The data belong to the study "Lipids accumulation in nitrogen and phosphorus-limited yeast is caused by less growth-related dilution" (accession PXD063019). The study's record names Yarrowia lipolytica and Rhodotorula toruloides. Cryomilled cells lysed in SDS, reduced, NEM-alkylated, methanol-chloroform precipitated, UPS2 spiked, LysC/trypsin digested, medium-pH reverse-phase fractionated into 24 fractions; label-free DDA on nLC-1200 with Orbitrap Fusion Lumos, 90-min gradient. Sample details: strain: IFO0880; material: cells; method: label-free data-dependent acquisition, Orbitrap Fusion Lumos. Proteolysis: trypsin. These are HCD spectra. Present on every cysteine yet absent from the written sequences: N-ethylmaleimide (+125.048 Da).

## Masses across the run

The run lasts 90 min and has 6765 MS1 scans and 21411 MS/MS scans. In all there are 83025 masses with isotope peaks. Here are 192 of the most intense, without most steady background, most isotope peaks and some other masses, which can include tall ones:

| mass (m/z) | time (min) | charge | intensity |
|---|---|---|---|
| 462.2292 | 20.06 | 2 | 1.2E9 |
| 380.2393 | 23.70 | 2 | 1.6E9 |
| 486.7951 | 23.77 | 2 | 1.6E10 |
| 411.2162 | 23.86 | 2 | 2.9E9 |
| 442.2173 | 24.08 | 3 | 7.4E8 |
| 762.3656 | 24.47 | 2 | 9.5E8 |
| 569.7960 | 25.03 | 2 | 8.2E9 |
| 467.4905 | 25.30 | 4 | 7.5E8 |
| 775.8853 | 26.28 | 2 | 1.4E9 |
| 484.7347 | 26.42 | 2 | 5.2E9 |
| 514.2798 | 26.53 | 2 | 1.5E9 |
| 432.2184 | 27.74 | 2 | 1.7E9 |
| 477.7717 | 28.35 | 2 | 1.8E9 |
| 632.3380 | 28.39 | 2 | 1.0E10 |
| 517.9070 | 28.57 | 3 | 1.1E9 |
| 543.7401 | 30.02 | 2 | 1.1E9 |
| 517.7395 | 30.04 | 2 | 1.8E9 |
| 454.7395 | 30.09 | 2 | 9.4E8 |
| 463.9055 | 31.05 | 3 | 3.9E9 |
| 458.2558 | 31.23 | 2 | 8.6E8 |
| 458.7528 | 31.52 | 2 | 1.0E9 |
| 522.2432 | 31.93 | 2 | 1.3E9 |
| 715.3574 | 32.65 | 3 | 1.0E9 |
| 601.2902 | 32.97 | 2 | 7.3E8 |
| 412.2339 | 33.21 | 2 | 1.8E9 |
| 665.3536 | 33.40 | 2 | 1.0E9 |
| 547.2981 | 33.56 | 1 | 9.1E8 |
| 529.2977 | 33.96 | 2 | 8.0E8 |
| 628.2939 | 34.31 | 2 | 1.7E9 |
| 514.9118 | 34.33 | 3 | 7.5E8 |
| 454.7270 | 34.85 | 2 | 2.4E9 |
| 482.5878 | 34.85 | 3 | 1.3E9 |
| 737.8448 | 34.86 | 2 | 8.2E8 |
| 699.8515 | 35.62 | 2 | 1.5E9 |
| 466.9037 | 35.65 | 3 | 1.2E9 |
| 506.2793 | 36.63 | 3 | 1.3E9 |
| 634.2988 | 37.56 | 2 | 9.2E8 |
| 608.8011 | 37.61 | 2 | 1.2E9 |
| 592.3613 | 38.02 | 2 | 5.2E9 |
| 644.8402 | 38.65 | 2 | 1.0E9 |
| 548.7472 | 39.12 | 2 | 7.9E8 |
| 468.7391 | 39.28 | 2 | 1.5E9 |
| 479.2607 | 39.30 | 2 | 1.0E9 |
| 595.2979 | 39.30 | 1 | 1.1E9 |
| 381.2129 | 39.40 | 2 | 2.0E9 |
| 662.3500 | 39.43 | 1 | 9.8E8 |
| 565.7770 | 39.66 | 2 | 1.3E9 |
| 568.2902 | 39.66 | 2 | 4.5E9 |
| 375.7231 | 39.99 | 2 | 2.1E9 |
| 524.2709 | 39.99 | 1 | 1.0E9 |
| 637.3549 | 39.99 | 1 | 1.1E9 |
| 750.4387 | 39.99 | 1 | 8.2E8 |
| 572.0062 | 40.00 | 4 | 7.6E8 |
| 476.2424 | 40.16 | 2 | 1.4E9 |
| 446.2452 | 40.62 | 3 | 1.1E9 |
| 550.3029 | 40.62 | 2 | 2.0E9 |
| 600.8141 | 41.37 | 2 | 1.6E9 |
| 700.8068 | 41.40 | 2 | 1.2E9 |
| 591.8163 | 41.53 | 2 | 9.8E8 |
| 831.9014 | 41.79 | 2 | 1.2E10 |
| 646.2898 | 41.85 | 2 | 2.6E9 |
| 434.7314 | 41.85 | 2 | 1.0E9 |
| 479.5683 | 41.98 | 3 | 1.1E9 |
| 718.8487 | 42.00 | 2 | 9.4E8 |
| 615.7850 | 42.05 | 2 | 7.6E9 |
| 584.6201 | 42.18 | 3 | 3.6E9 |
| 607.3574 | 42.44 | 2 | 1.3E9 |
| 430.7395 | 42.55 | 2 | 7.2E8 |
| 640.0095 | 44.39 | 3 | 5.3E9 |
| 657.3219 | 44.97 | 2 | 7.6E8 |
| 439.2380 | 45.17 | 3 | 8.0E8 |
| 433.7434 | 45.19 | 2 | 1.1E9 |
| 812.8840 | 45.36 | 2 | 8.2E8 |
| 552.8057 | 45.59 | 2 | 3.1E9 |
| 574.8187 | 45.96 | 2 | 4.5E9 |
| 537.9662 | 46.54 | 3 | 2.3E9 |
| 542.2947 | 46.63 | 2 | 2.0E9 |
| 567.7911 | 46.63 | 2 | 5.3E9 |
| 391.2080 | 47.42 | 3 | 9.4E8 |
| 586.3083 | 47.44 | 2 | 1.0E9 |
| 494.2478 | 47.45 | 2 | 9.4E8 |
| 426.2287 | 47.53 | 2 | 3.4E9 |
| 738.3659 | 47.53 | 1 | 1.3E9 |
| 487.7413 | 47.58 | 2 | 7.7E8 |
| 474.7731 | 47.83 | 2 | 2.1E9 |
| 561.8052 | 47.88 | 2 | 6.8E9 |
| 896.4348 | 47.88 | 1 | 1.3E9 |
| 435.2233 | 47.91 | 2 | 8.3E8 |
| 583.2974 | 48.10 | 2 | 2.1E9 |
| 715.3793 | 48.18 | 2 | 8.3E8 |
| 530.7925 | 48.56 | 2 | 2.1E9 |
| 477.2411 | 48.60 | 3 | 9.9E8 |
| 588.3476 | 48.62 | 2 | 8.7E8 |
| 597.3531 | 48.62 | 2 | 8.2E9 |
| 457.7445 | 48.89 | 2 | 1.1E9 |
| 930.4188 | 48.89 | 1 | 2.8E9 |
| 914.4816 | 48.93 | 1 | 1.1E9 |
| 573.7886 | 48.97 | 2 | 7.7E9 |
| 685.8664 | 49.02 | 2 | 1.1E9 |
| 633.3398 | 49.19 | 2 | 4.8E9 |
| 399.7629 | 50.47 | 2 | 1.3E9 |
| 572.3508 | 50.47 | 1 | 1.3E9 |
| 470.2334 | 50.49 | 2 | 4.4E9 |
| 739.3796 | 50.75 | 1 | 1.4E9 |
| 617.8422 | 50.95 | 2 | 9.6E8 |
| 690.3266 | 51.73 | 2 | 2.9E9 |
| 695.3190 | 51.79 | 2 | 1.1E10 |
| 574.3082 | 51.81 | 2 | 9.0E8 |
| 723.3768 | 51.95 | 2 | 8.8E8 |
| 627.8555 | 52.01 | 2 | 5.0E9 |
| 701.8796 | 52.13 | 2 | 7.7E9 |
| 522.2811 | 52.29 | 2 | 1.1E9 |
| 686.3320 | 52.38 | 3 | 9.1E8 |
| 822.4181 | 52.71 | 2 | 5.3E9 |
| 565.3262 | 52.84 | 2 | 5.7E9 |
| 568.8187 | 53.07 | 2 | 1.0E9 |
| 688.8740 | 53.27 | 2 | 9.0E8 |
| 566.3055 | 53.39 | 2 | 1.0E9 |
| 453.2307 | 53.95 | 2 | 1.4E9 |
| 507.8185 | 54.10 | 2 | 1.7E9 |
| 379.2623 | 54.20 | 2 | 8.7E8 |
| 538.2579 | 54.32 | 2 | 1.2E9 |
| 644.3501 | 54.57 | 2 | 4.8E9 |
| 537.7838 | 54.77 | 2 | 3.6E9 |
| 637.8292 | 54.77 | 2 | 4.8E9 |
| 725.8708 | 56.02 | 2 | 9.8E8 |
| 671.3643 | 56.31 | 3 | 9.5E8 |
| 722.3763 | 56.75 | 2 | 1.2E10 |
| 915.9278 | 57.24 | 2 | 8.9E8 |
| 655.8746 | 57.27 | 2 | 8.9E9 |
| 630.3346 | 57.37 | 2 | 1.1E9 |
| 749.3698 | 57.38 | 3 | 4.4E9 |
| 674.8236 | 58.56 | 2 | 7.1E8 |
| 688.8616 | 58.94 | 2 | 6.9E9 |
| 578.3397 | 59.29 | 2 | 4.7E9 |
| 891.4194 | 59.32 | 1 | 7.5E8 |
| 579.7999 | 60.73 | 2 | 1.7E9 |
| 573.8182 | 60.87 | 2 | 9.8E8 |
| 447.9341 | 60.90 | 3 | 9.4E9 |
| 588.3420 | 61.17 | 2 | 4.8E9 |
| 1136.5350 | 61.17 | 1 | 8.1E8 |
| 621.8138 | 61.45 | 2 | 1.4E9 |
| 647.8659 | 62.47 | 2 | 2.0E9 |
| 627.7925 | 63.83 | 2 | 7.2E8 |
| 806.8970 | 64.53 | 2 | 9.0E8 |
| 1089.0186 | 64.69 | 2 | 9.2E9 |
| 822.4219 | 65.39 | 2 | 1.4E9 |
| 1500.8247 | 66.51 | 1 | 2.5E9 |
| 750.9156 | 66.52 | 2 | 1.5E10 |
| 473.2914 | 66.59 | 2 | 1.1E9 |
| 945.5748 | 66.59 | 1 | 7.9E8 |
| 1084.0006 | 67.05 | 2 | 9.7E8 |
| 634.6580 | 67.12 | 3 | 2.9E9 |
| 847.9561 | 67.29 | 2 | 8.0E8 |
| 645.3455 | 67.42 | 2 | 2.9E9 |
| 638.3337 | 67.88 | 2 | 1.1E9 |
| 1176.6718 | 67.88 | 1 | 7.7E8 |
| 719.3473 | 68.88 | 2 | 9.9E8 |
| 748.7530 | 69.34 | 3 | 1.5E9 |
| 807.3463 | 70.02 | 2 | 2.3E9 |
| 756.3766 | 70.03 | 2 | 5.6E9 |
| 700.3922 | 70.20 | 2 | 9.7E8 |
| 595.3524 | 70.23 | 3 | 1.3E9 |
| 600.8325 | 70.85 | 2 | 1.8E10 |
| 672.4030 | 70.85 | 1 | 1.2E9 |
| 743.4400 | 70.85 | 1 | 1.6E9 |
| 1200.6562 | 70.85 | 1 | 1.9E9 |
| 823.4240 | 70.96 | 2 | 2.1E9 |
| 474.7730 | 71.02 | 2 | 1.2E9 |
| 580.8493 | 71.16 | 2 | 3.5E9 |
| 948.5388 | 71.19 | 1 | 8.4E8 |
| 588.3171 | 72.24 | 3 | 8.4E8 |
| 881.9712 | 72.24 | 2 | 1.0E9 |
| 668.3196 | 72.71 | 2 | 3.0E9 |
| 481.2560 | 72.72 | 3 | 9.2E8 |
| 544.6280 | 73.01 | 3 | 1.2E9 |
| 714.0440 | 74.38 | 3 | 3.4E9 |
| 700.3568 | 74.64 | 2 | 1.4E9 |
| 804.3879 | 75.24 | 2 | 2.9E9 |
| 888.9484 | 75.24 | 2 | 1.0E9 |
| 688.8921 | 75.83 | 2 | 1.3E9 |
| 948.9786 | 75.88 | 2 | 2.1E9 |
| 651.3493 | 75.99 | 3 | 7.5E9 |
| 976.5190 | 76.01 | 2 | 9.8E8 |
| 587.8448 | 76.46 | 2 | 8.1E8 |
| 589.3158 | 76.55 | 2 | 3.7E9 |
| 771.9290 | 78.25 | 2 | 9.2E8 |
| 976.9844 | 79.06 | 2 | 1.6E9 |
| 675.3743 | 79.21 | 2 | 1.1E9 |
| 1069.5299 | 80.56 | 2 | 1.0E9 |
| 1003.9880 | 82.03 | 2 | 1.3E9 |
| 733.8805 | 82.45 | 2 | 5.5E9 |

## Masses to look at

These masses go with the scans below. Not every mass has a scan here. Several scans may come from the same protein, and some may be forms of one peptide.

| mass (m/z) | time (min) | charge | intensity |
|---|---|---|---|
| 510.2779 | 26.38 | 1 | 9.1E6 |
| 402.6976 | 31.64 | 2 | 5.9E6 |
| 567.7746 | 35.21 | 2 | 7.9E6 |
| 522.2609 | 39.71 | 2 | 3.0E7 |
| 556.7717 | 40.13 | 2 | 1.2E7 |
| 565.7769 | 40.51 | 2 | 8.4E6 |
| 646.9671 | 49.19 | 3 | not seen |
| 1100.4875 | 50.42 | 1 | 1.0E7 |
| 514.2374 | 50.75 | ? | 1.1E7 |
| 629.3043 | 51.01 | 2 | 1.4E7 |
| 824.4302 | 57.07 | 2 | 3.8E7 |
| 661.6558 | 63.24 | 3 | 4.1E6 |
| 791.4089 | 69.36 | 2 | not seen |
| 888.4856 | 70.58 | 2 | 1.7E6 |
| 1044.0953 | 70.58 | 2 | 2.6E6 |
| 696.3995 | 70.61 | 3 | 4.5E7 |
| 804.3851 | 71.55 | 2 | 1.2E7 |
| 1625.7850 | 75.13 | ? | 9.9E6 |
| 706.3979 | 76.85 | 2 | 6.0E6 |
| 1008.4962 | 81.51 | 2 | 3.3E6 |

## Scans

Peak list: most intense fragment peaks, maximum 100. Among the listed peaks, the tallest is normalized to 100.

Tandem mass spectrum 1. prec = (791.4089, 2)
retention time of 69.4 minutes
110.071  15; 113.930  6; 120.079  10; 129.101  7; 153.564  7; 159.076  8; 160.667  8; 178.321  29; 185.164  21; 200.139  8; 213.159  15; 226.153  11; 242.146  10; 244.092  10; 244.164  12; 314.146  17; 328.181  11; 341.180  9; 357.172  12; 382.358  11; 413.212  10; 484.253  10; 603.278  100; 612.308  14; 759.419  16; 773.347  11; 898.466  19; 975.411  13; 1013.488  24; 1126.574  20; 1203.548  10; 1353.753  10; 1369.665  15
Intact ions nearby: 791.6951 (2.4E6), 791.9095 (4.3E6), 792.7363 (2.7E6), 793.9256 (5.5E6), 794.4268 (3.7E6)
Candidate: VLDQLDSVDLAVHAS [99%]
From: BY PROTMAP: gi|472582869|gb|EMS20540.1| 26S proteasome regulatory subunit N9 [Rhodosporidium toruloides NP11] gi|647402130|emb|CDR48438.1| RHTO0S17e03620g1_1 [Rhodosporidium toruloides] (FGENESH: predicted gene_13.1, A0A0K3CPD0)
Assignments: 110.071 -> H immonium | 159.076 -> y2-H2O | 185.164 -> a2 | 213.159 -> b2 | 314.146 -> y3 | 328.181 -> b3 | 413.212 -> y4 | 484.253 -> y5 | 898.466 -> y9 | 1013.488 -> y10 | 1126.574 -> y11 | 1369.665 -> y13

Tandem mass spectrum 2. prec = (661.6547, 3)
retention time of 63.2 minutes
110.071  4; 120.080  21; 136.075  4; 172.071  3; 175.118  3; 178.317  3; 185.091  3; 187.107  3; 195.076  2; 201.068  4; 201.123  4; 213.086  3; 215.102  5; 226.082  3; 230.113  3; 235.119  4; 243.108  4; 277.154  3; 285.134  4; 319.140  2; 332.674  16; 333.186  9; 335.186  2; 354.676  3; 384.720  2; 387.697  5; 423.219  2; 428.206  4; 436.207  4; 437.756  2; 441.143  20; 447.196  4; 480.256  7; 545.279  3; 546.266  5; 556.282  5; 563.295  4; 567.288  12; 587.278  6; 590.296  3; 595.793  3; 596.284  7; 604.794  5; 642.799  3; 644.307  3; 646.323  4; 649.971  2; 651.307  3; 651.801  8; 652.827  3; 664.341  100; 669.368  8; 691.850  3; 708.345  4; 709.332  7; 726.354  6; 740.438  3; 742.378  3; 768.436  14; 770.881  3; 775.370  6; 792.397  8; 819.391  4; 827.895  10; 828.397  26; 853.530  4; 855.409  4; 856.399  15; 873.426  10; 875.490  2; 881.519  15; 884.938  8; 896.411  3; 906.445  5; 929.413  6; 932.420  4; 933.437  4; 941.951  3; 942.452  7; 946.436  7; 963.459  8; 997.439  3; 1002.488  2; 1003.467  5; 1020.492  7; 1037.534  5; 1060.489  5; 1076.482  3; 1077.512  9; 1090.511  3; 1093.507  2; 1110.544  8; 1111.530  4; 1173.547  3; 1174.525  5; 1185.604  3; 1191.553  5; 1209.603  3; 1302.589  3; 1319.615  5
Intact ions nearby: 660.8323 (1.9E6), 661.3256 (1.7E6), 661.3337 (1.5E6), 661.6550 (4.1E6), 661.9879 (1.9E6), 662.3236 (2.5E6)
Candidate: QTPHVYFFGNQPSFGTR [99%]
From: DNA-directed DNA polymerase (FGENESH: predicted gene_2.428, A0A0K3C939)
Assignments: 110.071 -> H immonium | 120.080 -> F immonium | 136.075 -> Y immonium | 172.071 -> internal GN | 175.118 -> y1 | 185.091 -> internal PS | 213.086 -> b2-NH3 | 230.113 -> b2 | 235.119 -> internal PH | 243.108 -> internal NQ | 319.140 -> internal FGN | 332.674 -> y6^2 | 333.186 -> y3 | 354.676 -> b6-H2O^2 | 387.697 -> y7-H2O^2 | 428.206 -> b7-H2O^2 | 447.196 -> b4-NH3 | 480.256 -> y4 | 545.279 -> b5-H2O | 546.266 -> b5-NH3 | 563.295 -> b5 | 567.288 -> y5 | 587.278 -> b10-H2O^2 | 596.284 -> b10^2 | 646.323 -> y6-H2O | 651.307 -> b11-H2O^2 | 651.801 -> b11-NH3^2 | 664.341 -> y6 | 708.345 -> b6-H2O | 709.332 -> b6-NH3 | 726.354 -> b6 | 775.370 -> y7-NH3 | 792.397 -> y7 | 855.409 -> b7-H2O | 856.399 -> b7-NH3 | 873.426 -> b7 | 896.411 -> b16-NH3^2 | 906.445 -> y8 | 946.436 -> y9-NH3 | 963.459 -> y9 | 1002.488 -> b8-H2O | 1003.467 -> b8-NH3 | 1020.492 -> b8 | 1060.489 -> b9-NH3 | 1077.512 -> b9 | 1093.507 -> y10-NH3 | 1110.544 -> y10 | 1173.547 -> b10-H2O | 1174.525 -> b10-NH3 | 1191.553 -> b10 | 1302.589 -> b11-NH3 | 1319.615 -> b11

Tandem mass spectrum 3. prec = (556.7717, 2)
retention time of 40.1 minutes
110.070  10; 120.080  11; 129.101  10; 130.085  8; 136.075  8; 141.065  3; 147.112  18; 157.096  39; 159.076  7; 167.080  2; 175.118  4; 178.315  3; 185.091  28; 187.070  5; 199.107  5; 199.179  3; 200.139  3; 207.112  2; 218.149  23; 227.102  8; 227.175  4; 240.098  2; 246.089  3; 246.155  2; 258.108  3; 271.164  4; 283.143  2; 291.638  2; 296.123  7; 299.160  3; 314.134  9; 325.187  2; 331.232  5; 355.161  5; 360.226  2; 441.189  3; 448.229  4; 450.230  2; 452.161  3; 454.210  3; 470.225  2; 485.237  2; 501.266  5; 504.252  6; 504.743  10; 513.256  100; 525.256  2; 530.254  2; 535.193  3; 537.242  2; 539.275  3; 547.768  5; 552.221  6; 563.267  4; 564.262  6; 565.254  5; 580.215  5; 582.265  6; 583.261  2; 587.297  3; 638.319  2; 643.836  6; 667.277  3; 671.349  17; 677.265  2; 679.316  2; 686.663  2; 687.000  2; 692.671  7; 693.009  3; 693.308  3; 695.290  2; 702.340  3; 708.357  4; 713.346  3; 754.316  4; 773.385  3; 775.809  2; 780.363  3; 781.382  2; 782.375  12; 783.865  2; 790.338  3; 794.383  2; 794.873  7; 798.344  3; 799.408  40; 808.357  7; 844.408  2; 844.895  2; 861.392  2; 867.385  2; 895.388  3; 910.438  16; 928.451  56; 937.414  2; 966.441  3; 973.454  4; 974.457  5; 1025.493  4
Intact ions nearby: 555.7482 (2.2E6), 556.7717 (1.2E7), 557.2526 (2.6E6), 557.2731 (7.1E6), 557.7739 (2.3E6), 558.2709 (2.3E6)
Candidate: SPEQD(-18.01)GWLAK [85%]
From: Glycine cleavage system H protein (Rt10032_c08g3513, A0A511KI00)
Assignments: 129.101 -> y1-H2O | 130.085 -> y1-NH3 | 147.112 -> y1 | 157.096 -> a2 | 167.080 -> b2-H2O | 185.091 -> b2 | 199.107 -> internal PE-CO | 200.139 -> y2-H2O | 218.149 -> y2 | 227.102 -> internal PE | 240.098 -> internal EQ-H2O | 258.108 -> internal EQ | 296.123 -> b3-H2O | 314.134 -> b3 | 331.232 -> y3 | 355.161 -> internal PEQ | 454.210 -> internal D(-18.01)GWL | 504.252 -> y9-H2O^2 | 504.743 -> y9-NH3^2 | 513.256 -> y9^2 | 547.768 -> precursor-H2O^2 | 671.349 -> y6 | 782.375 -> y7-NH3 | 799.408 -> y7 | 895.388 -> b8 | 910.438 -> y8-H2O | 928.451 -> y8 | 966.441 -> b9 | 1025.493 -> y9

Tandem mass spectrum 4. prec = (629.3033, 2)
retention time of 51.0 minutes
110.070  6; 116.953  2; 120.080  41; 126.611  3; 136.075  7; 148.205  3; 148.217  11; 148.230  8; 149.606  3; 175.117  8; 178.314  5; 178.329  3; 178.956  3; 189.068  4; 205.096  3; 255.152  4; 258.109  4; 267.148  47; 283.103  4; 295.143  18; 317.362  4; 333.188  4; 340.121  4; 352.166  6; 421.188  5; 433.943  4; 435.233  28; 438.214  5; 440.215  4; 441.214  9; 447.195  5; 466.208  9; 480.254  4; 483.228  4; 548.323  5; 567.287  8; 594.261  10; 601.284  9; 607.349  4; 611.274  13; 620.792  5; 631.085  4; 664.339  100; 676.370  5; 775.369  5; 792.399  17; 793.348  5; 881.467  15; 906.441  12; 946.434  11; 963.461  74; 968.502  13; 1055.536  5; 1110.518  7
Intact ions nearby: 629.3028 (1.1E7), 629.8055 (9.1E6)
Relative to scan 2, the neutral mass is about 725.35 Da lighter. The peaks in common include scan 2's y1, y3, y4, y5, y6, y7, y8 and y9. Shifted by that mass: that scan's b8 to 295.143 (b2 here), b9 to 352.166 (b3 here), b10 to 466.208 (b4 here), b11 to 594.261 (b5 here).
Candidate: FFGNQPSFGTR [99%]
From: DNA-directed DNA polymerase (FGENESH: predicted gene_2.428, A0A0K3C939)
Assignments: 120.080 -> F immonium | 175.117 -> y1 | 205.096 -> internal FG | 267.148 -> a2 | 295.143 -> b2 | 333.188 -> y3 | 352.166 -> b3 | 438.214 -> a4 | 447.195 -> internal FGNQ | 466.208 -> b4 | 480.254 -> y4 | 567.287 -> y5 | 594.261 -> b5 | 620.792 -> precursor-NH3^2 | 664.339 -> y6 | 775.369 -> y7-NH3 | 792.399 -> y7 | 906.441 -> y8 | 946.434 -> y9-NH3 | 963.461 -> y9 | 1110.518 -> y10

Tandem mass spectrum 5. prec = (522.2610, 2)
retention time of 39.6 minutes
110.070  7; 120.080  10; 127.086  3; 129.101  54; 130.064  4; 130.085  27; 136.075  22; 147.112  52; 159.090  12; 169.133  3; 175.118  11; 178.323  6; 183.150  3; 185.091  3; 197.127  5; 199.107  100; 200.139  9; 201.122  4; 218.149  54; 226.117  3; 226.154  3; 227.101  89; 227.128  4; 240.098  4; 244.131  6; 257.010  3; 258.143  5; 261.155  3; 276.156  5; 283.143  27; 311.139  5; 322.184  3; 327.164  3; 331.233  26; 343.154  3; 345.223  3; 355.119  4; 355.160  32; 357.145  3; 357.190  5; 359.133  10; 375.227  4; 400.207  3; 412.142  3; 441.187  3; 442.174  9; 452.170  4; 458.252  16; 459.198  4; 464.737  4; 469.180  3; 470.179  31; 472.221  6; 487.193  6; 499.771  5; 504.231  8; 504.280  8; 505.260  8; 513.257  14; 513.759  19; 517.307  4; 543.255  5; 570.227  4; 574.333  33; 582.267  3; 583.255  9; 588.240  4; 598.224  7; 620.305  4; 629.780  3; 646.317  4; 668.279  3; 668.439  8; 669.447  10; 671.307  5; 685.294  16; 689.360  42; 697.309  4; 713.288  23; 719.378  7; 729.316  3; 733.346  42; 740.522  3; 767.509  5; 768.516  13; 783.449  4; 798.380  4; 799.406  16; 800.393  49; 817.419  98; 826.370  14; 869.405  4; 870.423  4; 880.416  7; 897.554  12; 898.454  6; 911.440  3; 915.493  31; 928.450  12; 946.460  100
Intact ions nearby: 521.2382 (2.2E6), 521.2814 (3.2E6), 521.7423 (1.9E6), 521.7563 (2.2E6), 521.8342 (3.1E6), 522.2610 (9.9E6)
Relative to scan 3, the neutral mass is about 69.02 Da lighter. The peaks in common include that scan's y1, y2 and y3. Moved by the same mass: that scan's b8 to 826.370 (b7 here).
Candidate: PEQDGWLAK [99%]
From: Glycine cleavage system H protein (Rt10032_c08g3513, A0A511KI00)
Assignments: 129.101 -> y1-H2O | 130.085 -> y1-NH3 | 147.112 -> y1 | 159.090 -> W immonium | 199.107 -> a2 | 200.139 -> y2-H2O | 201.122 -> y2-NH3 | 218.149 -> y2 | 227.101 -> b2 | 327.164 -> a3 | 331.233 -> y3 | 355.160 -> b3 | 357.190 -> internal GWL | 359.133 -> internal DGW | 400.207 -> y7-H2O^2 | 452.170 -> b4-H2O | 472.221 -> internal DGWL | 487.193 -> internal QDGW | 513.257 -> precursor-H2O^2 | 517.307 -> y4 | 574.333 -> y5 | 685.294 -> a6 | 689.360 -> y6 | 713.288 -> b6 | 798.380 -> a7 | 799.406 -> y7-H2O | 800.393 -> y7-NH3 | 817.419 -> y7 | 826.370 -> b7 | 928.450 -> y8-H2O | 946.460 -> y8

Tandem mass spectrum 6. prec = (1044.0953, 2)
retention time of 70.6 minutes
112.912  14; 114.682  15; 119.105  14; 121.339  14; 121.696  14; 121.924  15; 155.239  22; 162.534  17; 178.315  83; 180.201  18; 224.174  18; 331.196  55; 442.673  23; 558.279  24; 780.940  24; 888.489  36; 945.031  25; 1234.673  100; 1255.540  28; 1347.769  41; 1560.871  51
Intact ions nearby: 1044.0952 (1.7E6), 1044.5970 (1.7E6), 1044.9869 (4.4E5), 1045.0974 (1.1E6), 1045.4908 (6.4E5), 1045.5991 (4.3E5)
Candidate: VVISQGGVLPNIHSELLPSK [90%]
From: Histone H2A (RHTO0S_13e00122g, A0A061B9S1)
Assignments: 331.196 -> y3 | 780.940 -> y15^2 | 888.489 -> y17^2 | 945.031 -> y18^2 | 1234.673 -> y11 | 1347.769 -> y12 | 1560.871 -> y15

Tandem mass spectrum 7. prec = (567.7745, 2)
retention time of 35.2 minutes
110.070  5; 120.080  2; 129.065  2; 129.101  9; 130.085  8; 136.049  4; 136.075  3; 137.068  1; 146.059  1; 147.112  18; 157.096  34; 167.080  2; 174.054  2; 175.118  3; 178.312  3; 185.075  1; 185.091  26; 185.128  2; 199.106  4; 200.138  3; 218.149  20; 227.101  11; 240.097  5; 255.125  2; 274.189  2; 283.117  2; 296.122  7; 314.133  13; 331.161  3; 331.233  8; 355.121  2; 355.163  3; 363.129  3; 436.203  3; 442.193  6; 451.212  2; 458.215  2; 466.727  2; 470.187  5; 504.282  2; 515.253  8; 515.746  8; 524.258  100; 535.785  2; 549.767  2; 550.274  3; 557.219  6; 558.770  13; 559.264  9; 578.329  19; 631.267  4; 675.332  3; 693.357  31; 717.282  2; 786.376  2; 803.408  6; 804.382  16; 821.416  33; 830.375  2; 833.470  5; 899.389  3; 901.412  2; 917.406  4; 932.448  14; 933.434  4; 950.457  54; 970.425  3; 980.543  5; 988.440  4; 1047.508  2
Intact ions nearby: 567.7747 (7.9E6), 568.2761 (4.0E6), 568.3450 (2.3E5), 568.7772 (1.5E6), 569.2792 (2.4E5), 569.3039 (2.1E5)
Relative to scan 3, this peptide measures about 22.01 Da heavier. The peaks in common include that scan's b2, b3, y1, y2 and y3. Moved by the same mass: that scan's b8 to 917.406, b9 to 988.440, y6 to 693.357, y7 to 821.416, y8 to 950.457.
Candidate: SPEQDGW(+3.99)LAK [90%]
From: Glycine cleavage system H protein (Rt10032_c08g3513, A0A511KI00)
Assignments: 129.101 -> y1-H2O | 130.085 -> y1-NH3 | 147.112 -> y1 | 157.096 -> a2 | 167.080 -> b2-H2O | 185.091 -> b2 | 185.128 -> internal LA | 199.106 -> internal PE-CO | 200.138 -> y2-H2O | 218.149 -> y2 | 227.101 -> internal PE | 296.122 -> b3-H2O | 314.133 -> b3 | 331.233 -> y3 | 355.163 -> internal PEQ | 363.129 -> internal DGW(+3.99) | 442.193 -> b4 | 466.727 -> y8-H2O^2 | 470.187 -> internal PEQD | 504.282 -> y4-NH3 | 515.253 -> y9-H2O^2 | 515.746 -> y9-NH3^2 | 524.258 -> y9^2 | 557.219 -> b5 | 558.770 -> precursor-H2O^2 | 559.264 -> precursor-NH3^2 | 578.329 -> y5 | 693.357 -> y6 | 717.282 -> internal PEQDGW(+3.99) | 803.408 -> y7-H2O | 804.382 -> y7-NH3 | 821.416 -> y7 | 899.389 -> b8-H2O | 917.406 -> b8 | 932.448 -> y8-H2O | 933.434 -> y8-NH3 | 950.457 -> y8 | 970.425 -> b9-H2O | 988.440 -> b9 | 1047.508 -> y9

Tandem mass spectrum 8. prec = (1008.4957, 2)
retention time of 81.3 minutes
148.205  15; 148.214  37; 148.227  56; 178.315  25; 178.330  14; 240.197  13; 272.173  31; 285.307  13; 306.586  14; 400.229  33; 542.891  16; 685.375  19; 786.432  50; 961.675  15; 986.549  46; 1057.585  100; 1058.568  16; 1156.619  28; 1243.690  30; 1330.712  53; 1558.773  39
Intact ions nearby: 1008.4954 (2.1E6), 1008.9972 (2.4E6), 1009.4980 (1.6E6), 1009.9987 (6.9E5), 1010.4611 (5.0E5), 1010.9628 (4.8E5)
Candidate: GTLDACSSVASITWVQPR [99%]
From: BY PROTMAP: gi|472582869|gb|EMS20540.1| 26S proteasome regulatory subunit N9 [Rhodosporidium toruloides NP11] gi|647402130|emb|CDR48438.1| RHTO0S17e03620g1_1 [Rhodosporidium toruloides] (FGENESH: predicted gene_13.1, A0A0K3CPD0)
Assignments: 272.173 -> y2 | 400.229 -> y3 | 685.375 -> y5 | 786.432 -> y6 | 986.549 -> y8 | 1057.585 -> y9 | 1243.690 -> y11 | 1330.712 -> y12 | 1558.773 -> y13

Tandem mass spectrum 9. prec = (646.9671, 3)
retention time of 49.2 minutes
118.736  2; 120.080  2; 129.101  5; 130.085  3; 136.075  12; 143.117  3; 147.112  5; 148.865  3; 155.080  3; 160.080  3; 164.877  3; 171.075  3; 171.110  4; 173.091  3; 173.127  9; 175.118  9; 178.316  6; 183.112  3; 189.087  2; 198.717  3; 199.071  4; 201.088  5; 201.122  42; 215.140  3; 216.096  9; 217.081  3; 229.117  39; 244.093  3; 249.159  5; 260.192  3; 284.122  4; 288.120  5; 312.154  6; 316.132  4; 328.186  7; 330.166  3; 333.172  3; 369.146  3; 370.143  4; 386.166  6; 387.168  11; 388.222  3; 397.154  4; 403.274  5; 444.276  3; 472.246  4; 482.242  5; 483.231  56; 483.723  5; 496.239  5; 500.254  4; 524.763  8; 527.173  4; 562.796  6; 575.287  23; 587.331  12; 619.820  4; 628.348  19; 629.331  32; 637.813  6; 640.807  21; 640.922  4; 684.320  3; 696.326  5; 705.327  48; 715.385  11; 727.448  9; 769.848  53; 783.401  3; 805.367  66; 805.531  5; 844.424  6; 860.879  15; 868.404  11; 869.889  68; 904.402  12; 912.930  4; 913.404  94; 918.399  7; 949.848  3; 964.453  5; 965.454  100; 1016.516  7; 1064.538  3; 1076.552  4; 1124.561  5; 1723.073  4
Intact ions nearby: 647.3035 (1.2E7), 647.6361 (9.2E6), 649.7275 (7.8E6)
Candidate: LSEAEEMTGSEAEMLRR [99%]
From: BY PROTMAP: gi|472586464|gb|EMS23992.1| MHYT domain signaling protein [Rhodosporidium toruloides NP11] gi|647397447|emb|CDR40447.1| RHTO0S05e03642g1_1 [Rhodosporidium toruloides] (FGENESH: predicted gene_6.394, A0A0K3CK61)
Assignments: 173.091 -> internal EA-CO | 173.127 -> a2 | 175.118 -> y1 | 183.112 -> b2-H2O | 189.087 -> internal SE-CO | 199.071 -> internal SE-H2O | 201.088 -> internal EA | 201.122 -> b2 | 217.081 -> internal SE | 288.120 -> internal SEA | 312.154 -> b3-H2O | 330.166 -> b3 | 524.763 -> y9^2 | 575.287 -> y10^2 | 640.807 -> y11^2 | 696.326 -> y12-H2O^2 | 705.327 -> y12^2 | 769.848 -> y13^2 | 805.367 -> y14^2 | 860.879 -> y15-H2O^2 | 869.889 -> y15^2 | 904.402 -> y16-H2O^2 | 913.404 -> y16^2

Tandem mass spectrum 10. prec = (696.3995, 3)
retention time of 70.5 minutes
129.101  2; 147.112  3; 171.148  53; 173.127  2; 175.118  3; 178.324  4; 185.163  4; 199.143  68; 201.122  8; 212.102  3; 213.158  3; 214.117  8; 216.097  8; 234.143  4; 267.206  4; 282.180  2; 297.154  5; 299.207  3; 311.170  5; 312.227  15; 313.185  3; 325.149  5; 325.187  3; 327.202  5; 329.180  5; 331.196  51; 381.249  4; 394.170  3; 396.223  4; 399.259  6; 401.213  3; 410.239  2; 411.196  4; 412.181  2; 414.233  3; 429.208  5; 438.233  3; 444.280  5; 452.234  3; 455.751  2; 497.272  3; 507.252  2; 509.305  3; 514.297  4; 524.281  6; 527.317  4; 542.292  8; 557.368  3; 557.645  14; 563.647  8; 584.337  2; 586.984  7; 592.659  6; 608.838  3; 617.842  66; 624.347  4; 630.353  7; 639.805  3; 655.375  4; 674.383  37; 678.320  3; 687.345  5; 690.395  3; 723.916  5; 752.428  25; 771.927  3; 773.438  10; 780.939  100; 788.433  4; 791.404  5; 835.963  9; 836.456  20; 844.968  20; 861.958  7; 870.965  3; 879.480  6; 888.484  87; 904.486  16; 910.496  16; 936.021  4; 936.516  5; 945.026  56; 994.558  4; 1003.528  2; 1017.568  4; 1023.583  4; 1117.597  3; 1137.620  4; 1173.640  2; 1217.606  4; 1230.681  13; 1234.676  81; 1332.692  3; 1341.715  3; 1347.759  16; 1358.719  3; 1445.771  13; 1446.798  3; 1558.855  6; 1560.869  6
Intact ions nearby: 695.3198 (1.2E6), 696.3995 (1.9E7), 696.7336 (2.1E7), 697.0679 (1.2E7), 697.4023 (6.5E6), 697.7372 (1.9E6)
The same neutral mass as scan 6, in a different charge state and at about the same time. The peaks in common include scan 6's y3, y11, y12, y15, y15^2, y17^2 and y18^2.
Candidate: VVISQGGVLPNIHSELLPSK [99%]
From: Histone H2A (RHTO0S_13e00122g, A0A061B9S1)
Assignments: 129.101 -> y1-H2O | 147.112 -> y1 | 171.148 -> a2 | 173.127 -> internal IS-CO | 185.163 -> internal VI-CO | 199.143 -> b2 | 201.122 -> internal IS | 212.102 -> internal PN | 213.158 -> internal VI | 214.117 -> internal GGV | 216.097 -> internal SQ | 234.143 -> y2 | 311.170 -> internal ISQ-H2O | 312.227 -> b3 | 313.185 -> y3-H2O | 325.187 -> internal LPN | 327.202 -> internal GGVL | 329.180 -> internal ISQ | 331.196 -> y3 | 381.249 -> b4-H2O | 399.259 -> b4 | 444.280 -> y4 | 455.751 -> y8^2 | 509.305 -> b5-H2O | 527.317 -> b5 | 557.368 -> y5 | 584.337 -> b6 | 592.659 -> y17^3 | 608.838 -> y11-H2O^2 | 617.842 -> y11^2 | 630.353 -> y18^3 | 674.383 -> y12^2 | 678.320 -> internal PNIHSE | 690.395 -> precursor-H2O^3 | 723.916 -> y13^2 | 752.428 -> y14^2 | 771.927 -> y15-H2O^2 | 773.438 -> y7 | 780.939 -> y15^2 | 835.963 -> y16-H2O^2 | 836.456 -> y16-NH3^2 | 844.968 -> y16^2 | 879.480 -> y17-H2O^2 | 888.484 -> y17^2 | 910.496 -> y8 | 936.021 -> y18-H2O^2 | 936.516 -> y18-NH3^2 | 945.026 -> y18^2 | 994.558 -> y19^2 | 1023.583 -> y9 | 1137.620 -> y10 | 1234.676 -> y11 | 1347.759 -> y12 | 1560.869 -> y15

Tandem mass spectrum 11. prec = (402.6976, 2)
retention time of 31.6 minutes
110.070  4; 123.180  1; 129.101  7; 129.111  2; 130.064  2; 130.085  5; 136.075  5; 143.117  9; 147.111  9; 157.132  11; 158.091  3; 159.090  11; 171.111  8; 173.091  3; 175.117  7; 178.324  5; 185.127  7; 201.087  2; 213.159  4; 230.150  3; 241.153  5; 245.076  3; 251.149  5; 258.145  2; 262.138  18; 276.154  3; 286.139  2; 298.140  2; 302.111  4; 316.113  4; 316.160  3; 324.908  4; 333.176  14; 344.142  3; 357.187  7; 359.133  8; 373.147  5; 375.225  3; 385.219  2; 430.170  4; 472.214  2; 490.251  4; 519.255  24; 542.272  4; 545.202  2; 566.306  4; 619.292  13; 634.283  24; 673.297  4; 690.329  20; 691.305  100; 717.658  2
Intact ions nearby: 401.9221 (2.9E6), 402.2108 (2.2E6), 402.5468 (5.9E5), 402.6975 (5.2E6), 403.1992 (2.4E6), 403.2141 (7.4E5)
Candidate: LGDWADK [99%]
From: BY PROTMAP: gi|472582869|gb|EMS20540.1| 26S proteasome regulatory subunit N9 [Rhodosporidium toruloides NP11] gi|647402130|emb|CDR48438.1| RHTO0S17e03620g1_1 [Rhodosporidium toruloides] (FGENESH: predicted gene_13.1, A0A0K3CPD0)
Assignments: 129.101 -> y1-H2O | 130.085 -> y1-NH3 | 143.117 -> a2 | 147.111 -> y1 | 159.090 -> W immonium | 171.111 -> b2 | 258.145 -> a3 | 262.138 -> y2 | 286.139 -> b3 | 302.111 -> internal DW | 333.176 -> y3 | 359.133 -> internal GDW | 373.147 -> internal DWA | 430.170 -> internal GDWA | 472.214 -> b4 | 519.255 -> y4 | 634.283 -> y5 | 673.297 -> y6-H2O | 691.305 -> y6

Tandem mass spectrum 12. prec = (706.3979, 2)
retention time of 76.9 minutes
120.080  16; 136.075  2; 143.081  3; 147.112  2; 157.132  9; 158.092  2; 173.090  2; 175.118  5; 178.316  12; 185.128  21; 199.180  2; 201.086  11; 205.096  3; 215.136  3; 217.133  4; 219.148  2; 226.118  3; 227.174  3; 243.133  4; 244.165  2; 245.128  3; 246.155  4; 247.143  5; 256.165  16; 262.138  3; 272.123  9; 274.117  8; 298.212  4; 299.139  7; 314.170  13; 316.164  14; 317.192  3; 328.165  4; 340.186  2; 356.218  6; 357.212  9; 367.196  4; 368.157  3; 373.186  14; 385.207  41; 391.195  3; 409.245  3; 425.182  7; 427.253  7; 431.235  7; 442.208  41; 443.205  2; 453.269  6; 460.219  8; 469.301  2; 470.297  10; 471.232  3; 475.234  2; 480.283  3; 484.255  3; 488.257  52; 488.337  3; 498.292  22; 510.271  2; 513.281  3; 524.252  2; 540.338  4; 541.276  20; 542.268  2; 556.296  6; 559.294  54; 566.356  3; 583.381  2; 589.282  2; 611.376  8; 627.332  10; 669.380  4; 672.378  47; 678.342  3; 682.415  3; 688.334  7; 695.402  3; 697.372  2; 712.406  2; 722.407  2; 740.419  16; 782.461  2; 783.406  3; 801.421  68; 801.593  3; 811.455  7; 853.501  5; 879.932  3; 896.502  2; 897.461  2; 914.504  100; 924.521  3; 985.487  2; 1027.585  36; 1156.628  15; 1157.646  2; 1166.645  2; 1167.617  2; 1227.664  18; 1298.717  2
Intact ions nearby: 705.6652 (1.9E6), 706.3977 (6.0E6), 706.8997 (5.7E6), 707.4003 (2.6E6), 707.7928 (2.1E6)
Candidate: LAAEILELAGNAAR [99%]
From: Histone H2A (RHTO0S_13e00122g, A0A061B9S1)
Assignments: 143.081 -> internal AA | 157.132 -> a2 | 158.092 -> y1-NH3 | 173.090 -> internal AE-CO | 175.118 -> y1 | 185.128 -> b2 | 199.180 -> internal IL-CO | 201.086 -> internal AE | 227.174 -> internal IL | 243.133 -> internal EI | 246.155 -> y2 | 256.165 -> b3 | 272.123 -> internal AAE | 314.170 -> internal AEI | 317.192 -> y3 | 356.218 -> internal EIL | 357.212 -> a4 | 367.196 -> b4-H2O | 385.207 -> b4 | 427.253 -> internal AEIL | 431.235 -> y4 | 469.301 -> internal ILEL | 470.297 -> a5 | 471.232 -> y5-NH3 | 480.283 -> b5-H2O | 488.257 -> y5 | 498.292 -> b5 | 542.268 -> y6-NH3 | 559.294 -> y6 | 583.381 -> a6 | 611.376 -> b6 | 672.378 -> y7 | 722.407 -> b7-H2O | 740.419 -> b7 | 783.406 -> y8-H2O | 801.421 -> y8 | 853.501 -> b8 | 914.504 -> y9 | 1027.585 -> y10 | 1156.628 -> y11 | 1166.645 -> b12 | 1227.664 -> y12

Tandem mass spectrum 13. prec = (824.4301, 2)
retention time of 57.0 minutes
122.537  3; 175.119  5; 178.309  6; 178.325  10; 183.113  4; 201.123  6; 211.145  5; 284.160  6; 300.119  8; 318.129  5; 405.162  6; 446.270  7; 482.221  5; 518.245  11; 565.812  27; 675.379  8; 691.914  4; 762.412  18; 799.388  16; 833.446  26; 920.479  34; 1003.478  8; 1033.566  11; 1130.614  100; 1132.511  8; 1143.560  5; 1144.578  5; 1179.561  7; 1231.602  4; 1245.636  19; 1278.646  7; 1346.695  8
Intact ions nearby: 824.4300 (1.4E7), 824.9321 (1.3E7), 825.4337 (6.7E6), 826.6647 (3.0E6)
Candidate: LSTTDPLSASSAASAIR [99%]
From: General transcription and DNA repair factor IIH subunit TFB4 (FGENESH: predicted gene_13.85, A0A0K3CL71)
Assignments: 175.119 -> y1 | 183.113 -> b2-H2O | 201.123 -> b2 | 211.145 -> internal PL | 284.160 -> b3-H2O | 300.119 -> internal TTD-H2O | 318.129 -> internal TTD | 405.162 -> internal STTD | 446.270 -> y4 | 518.245 -> b5 | 565.812 -> y12^2 | 675.379 -> y7 | 762.412 -> y8 | 833.446 -> y9 | 920.479 -> y10 | 1033.566 -> y11 | 1130.614 -> y12 | 1245.636 -> y13 | 1346.695 -> y14

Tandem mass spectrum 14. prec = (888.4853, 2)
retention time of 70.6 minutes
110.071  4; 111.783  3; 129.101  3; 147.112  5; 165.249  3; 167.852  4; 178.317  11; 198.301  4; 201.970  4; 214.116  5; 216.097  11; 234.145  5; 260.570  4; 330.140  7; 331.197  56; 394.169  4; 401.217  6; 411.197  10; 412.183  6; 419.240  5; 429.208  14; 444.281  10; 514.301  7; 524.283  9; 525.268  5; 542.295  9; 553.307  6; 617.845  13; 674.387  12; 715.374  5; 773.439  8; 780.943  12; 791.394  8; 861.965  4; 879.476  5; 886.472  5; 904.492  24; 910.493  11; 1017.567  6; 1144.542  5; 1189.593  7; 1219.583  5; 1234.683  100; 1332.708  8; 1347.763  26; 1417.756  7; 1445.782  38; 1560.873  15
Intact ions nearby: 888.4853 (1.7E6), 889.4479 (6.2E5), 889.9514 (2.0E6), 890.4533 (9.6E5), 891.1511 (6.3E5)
Against scan 6, this peptide measures about 311.22 Da lighter. The two peak together, so the shorter may have broken off the longer in the ion source. The peaks in common include scan 6's y3, y11, y12, y15 and y15^2.
Candidate: SQGGVLPNIHSELLPSK [99%]
From: Histone H2A (RHTO0S_13e00122g, A0A061B9S1)
Assignments: 110.071 -> H immonium | 129.101 -> y1-H2O | 147.112 -> y1 | 214.116 -> internal GGV | 216.097 -> b2 | 234.145 -> y2 | 330.140 -> b4 | 331.197 -> y3 | 411.197 -> b5-H2O | 412.183 -> b5-NH3 | 429.208 -> b5 | 444.281 -> y4 | 514.301 -> a6 | 524.283 -> b6-H2O | 525.268 -> b6-NH3 | 542.295 -> b6 | 617.845 -> y11^2 | 674.387 -> y12^2 | 773.439 -> y7 | 780.943 -> y15^2 | 879.476 -> precursor-H2O^2 | 910.493 -> y8 | 1219.583 -> b12 | 1234.683 -> y11 | 1332.708 -> b13 | 1347.763 -> y12 | 1445.782 -> b14 | 1560.873 -> y15

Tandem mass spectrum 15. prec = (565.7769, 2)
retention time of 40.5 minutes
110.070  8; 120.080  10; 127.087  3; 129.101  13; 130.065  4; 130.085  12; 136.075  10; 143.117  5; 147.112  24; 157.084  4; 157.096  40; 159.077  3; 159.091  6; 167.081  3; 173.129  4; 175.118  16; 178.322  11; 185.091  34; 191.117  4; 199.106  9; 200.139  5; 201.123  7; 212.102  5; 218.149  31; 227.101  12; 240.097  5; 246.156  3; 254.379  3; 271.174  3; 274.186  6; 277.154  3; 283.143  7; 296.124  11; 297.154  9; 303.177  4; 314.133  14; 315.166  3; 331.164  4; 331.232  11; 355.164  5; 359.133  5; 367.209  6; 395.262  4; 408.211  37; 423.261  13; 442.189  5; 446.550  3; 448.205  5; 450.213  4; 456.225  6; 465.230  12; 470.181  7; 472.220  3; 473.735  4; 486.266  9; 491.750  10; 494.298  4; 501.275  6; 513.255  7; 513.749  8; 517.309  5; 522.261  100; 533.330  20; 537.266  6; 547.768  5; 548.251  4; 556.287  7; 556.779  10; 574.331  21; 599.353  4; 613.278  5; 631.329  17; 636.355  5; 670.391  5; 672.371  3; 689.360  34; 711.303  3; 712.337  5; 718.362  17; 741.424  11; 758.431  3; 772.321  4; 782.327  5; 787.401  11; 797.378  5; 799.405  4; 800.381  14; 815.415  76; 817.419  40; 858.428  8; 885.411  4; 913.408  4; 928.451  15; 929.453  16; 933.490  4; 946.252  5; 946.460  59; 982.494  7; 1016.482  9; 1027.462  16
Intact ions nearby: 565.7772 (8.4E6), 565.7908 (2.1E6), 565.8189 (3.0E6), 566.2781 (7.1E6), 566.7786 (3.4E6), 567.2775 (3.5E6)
Against scan 7, this peptide measures about 4.00 Da lighter. Shared peaks include scan 7's b2, b3, b4, y1, y2 and y3. Moved by the same mass: scan 7's b8 to 913.408, y5 to 574.331, y6 to 689.360, y7 to 817.419, y8 to 946.460.
Candidate: SPEQDGWLAK [99%]
From: Glycine cleavage system H protein (Rt10032_c08g3513, A0A511KI00)
Assignments: 129.101 -> y1-H2O | 130.085 -> y1-NH3 | 147.112 -> y1 | 157.096 -> a2 | 159.091 -> W immonium | 167.081 -> b2-H2O | 185.091 -> b2 | 199.106 -> internal PE-CO | 200.139 -> y2-H2O | 201.123 -> y2-NH3 | 218.149 -> y2 | 227.101 -> internal PE | 296.124 -> b3-H2O | 314.133 -> b3 | 331.232 -> y3 | 359.133 -> internal DGW | 442.189 -> b4 | 472.220 -> internal DGWL | 473.735 -> y8^2 | 513.255 -> y9-H2O^2 | 513.749 -> y9-NH3^2 | 517.309 -> y4 | 522.261 -> y9^2 | 556.779 -> precursor-H2O^2 | 574.331 -> y5 | 689.360 -> y6 | 799.405 -> y7-H2O | 800.381 -> y7-NH3 | 817.419 -> y7 | 885.411 -> a8 | 913.408 -> b8 | 928.451 -> y8-H2O | 929.453 -> y8-H2O M+1 | 946.460 -> y8

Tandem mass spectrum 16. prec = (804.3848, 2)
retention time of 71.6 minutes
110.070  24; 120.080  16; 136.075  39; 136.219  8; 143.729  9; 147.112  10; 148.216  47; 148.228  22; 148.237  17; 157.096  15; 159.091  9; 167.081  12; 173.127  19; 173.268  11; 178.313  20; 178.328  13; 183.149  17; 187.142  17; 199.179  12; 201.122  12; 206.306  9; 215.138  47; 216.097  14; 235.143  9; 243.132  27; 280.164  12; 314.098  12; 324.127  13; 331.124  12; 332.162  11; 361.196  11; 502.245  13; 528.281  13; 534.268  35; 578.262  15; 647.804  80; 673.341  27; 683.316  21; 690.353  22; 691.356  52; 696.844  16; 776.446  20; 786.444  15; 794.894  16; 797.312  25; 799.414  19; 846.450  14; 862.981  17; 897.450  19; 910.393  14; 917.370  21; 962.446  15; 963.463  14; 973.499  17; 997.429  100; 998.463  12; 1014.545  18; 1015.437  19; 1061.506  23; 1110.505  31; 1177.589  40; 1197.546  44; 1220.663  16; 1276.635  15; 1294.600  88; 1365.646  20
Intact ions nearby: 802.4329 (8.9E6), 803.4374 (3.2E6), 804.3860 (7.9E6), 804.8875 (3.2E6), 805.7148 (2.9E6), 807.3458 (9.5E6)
Candidate: ELAPSISIDMMSGEK [99%]
From: DNA-directed DNA polymerase (FGENESH: predicted gene_2.428, A0A0K3C939)
Assignments: 147.112 -> y1 | 215.138 -> a2 | 243.132 -> b2 | 647.804 -> y12^2 | 683.316 -> y13^2 | 797.312 -> y7 | 910.393 -> y8 | 997.429 -> y9 | 1110.505 -> y10 | 1197.546 -> y11 | 1294.600 -> y12 | 1365.646 -> y13

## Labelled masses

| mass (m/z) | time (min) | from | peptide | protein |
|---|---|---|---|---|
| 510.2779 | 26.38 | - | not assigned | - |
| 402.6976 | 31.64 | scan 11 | LGDWADK | BY PROTMAP: gi|472582869|gb|EMS20540.1| 26S proteasome regulatory subunit N9 [Rhodosporidium toruloides NP11] gi|647402130|emb|CDR48438.1| RHTO0S17e03620g1_1 [Rhodosporidium toruloides] (A0A0K3CPD0) |
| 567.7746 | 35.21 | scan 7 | SPEQDGW(+3.99)LAK | Glycine cleavage system H protein (A0A511KI00) |
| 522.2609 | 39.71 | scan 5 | PEQDGWLAK | Glycine cleavage system H protein (A0A511KI00) |
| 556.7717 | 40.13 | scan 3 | SPEQD(-18.01)GWLAK | Glycine cleavage system H protein (A0A511KI00) |
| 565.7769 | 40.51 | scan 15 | SPEQDGWLAK | Glycine cleavage system H protein (A0A511KI00) |
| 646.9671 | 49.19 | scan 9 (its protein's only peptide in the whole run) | LSEAEEMTGSEAEMLRR | BY PROTMAP: gi|472586464|gb|EMS23992.1| MHYT domain signaling protein [Rhodosporidium toruloides NP11] gi|647397447|emb|CDR40447.1| RHTO0S05e03642g1_1 [Rhodosporidium toruloides] (A0A0K3CK61) (rests on one peptide) |
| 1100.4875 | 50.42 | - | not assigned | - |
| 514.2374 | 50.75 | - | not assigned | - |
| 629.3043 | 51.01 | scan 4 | FFGNQPSFGTR | DNA-directed DNA polymerase (A0A0K3C939) |
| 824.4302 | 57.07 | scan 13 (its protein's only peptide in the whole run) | LSTTDPLSASSAASAIR | General transcription and DNA repair factor IIH subunit TFB4 (A0A0K3CL71) (rests on one peptide) |
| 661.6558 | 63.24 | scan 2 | QTPHVYFFGNQPSFGTR | DNA-directed DNA polymerase (A0A0K3C939) |
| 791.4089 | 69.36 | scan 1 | VLDQLDSVDLAVHAS | BY PROTMAP: gi|472582869|gb|EMS20540.1| 26S proteasome regulatory subunit N9 [Rhodosporidium toruloides NP11] gi|647402130|emb|CDR48438.1| RHTO0S17e03620g1_1 [Rhodosporidium toruloides] (A0A0K3CPD0) |
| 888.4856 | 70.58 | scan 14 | SQGGVLPNIHSELLPSK | Histone H2A (A0A061B9S1) |
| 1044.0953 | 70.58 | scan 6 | VVISQGGVLPNIHSELLPSK | Histone H2A (A0A061B9S1) |
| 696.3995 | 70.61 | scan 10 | VVISQGGVLPNIHSELLPSK | Histone H2A (A0A061B9S1) |
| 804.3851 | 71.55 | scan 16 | ELAPSISIDMMSGEK | DNA-directed DNA polymerase (A0A0K3C939) |
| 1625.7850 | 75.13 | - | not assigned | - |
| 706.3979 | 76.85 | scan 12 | LAAEILELAGNAAR | Histone H2A (A0A061B9S1) |
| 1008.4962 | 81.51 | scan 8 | GTLDACSSVASITWVQPR | BY PROTMAP: gi|472582869|gb|EMS20540.1| 26S proteasome regulatory subunit N9 [Rhodosporidium toruloides NP11] gi|647402130|emb|CDR48438.1| RHTO0S17e03620g1_1 [Rhodosporidium toruloides] (A0A0K3CPD0) |

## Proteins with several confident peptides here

- Scans 1, 8 and 11: 3 peptides of BY PROTMAP: gi|472582869|gb|EMS20540.1| 26S proteasome regulatory subunit N9 [Rhodosporidium toruloides NP11] gi|647402130|emb|CDR48438.1| RHTO0S17e03620g1_1 [Rhodosporidium toruloides] (FGENESH: predicted gene_13.1, A0A0K3CPD0). These scans cover residues 151-165, 335-352 and 366-372 of its 389 residues.
- Scans 2, 4 and 16: 3 peptides of DNA-directed DNA polymerase (FGENESH: predicted gene_2.428, A0A0K3C939). These scans cover residues 284-298 and 396-412 of its 455 residues.
- Scans 3, 5, 7 and 15: 2 peptides of Glycine cleavage system H protein (Rt10032_c08g3513, A0A511KI00). These scans cover residues 125-134 of its 163 residues.
- Scans 6, 10, 12 and 14: 3 peptides of Histone H2A (RHTO0S_13e00122g, A0A061B9S1). These scans cover residues 63-76 and 105-124 of its 137 residues.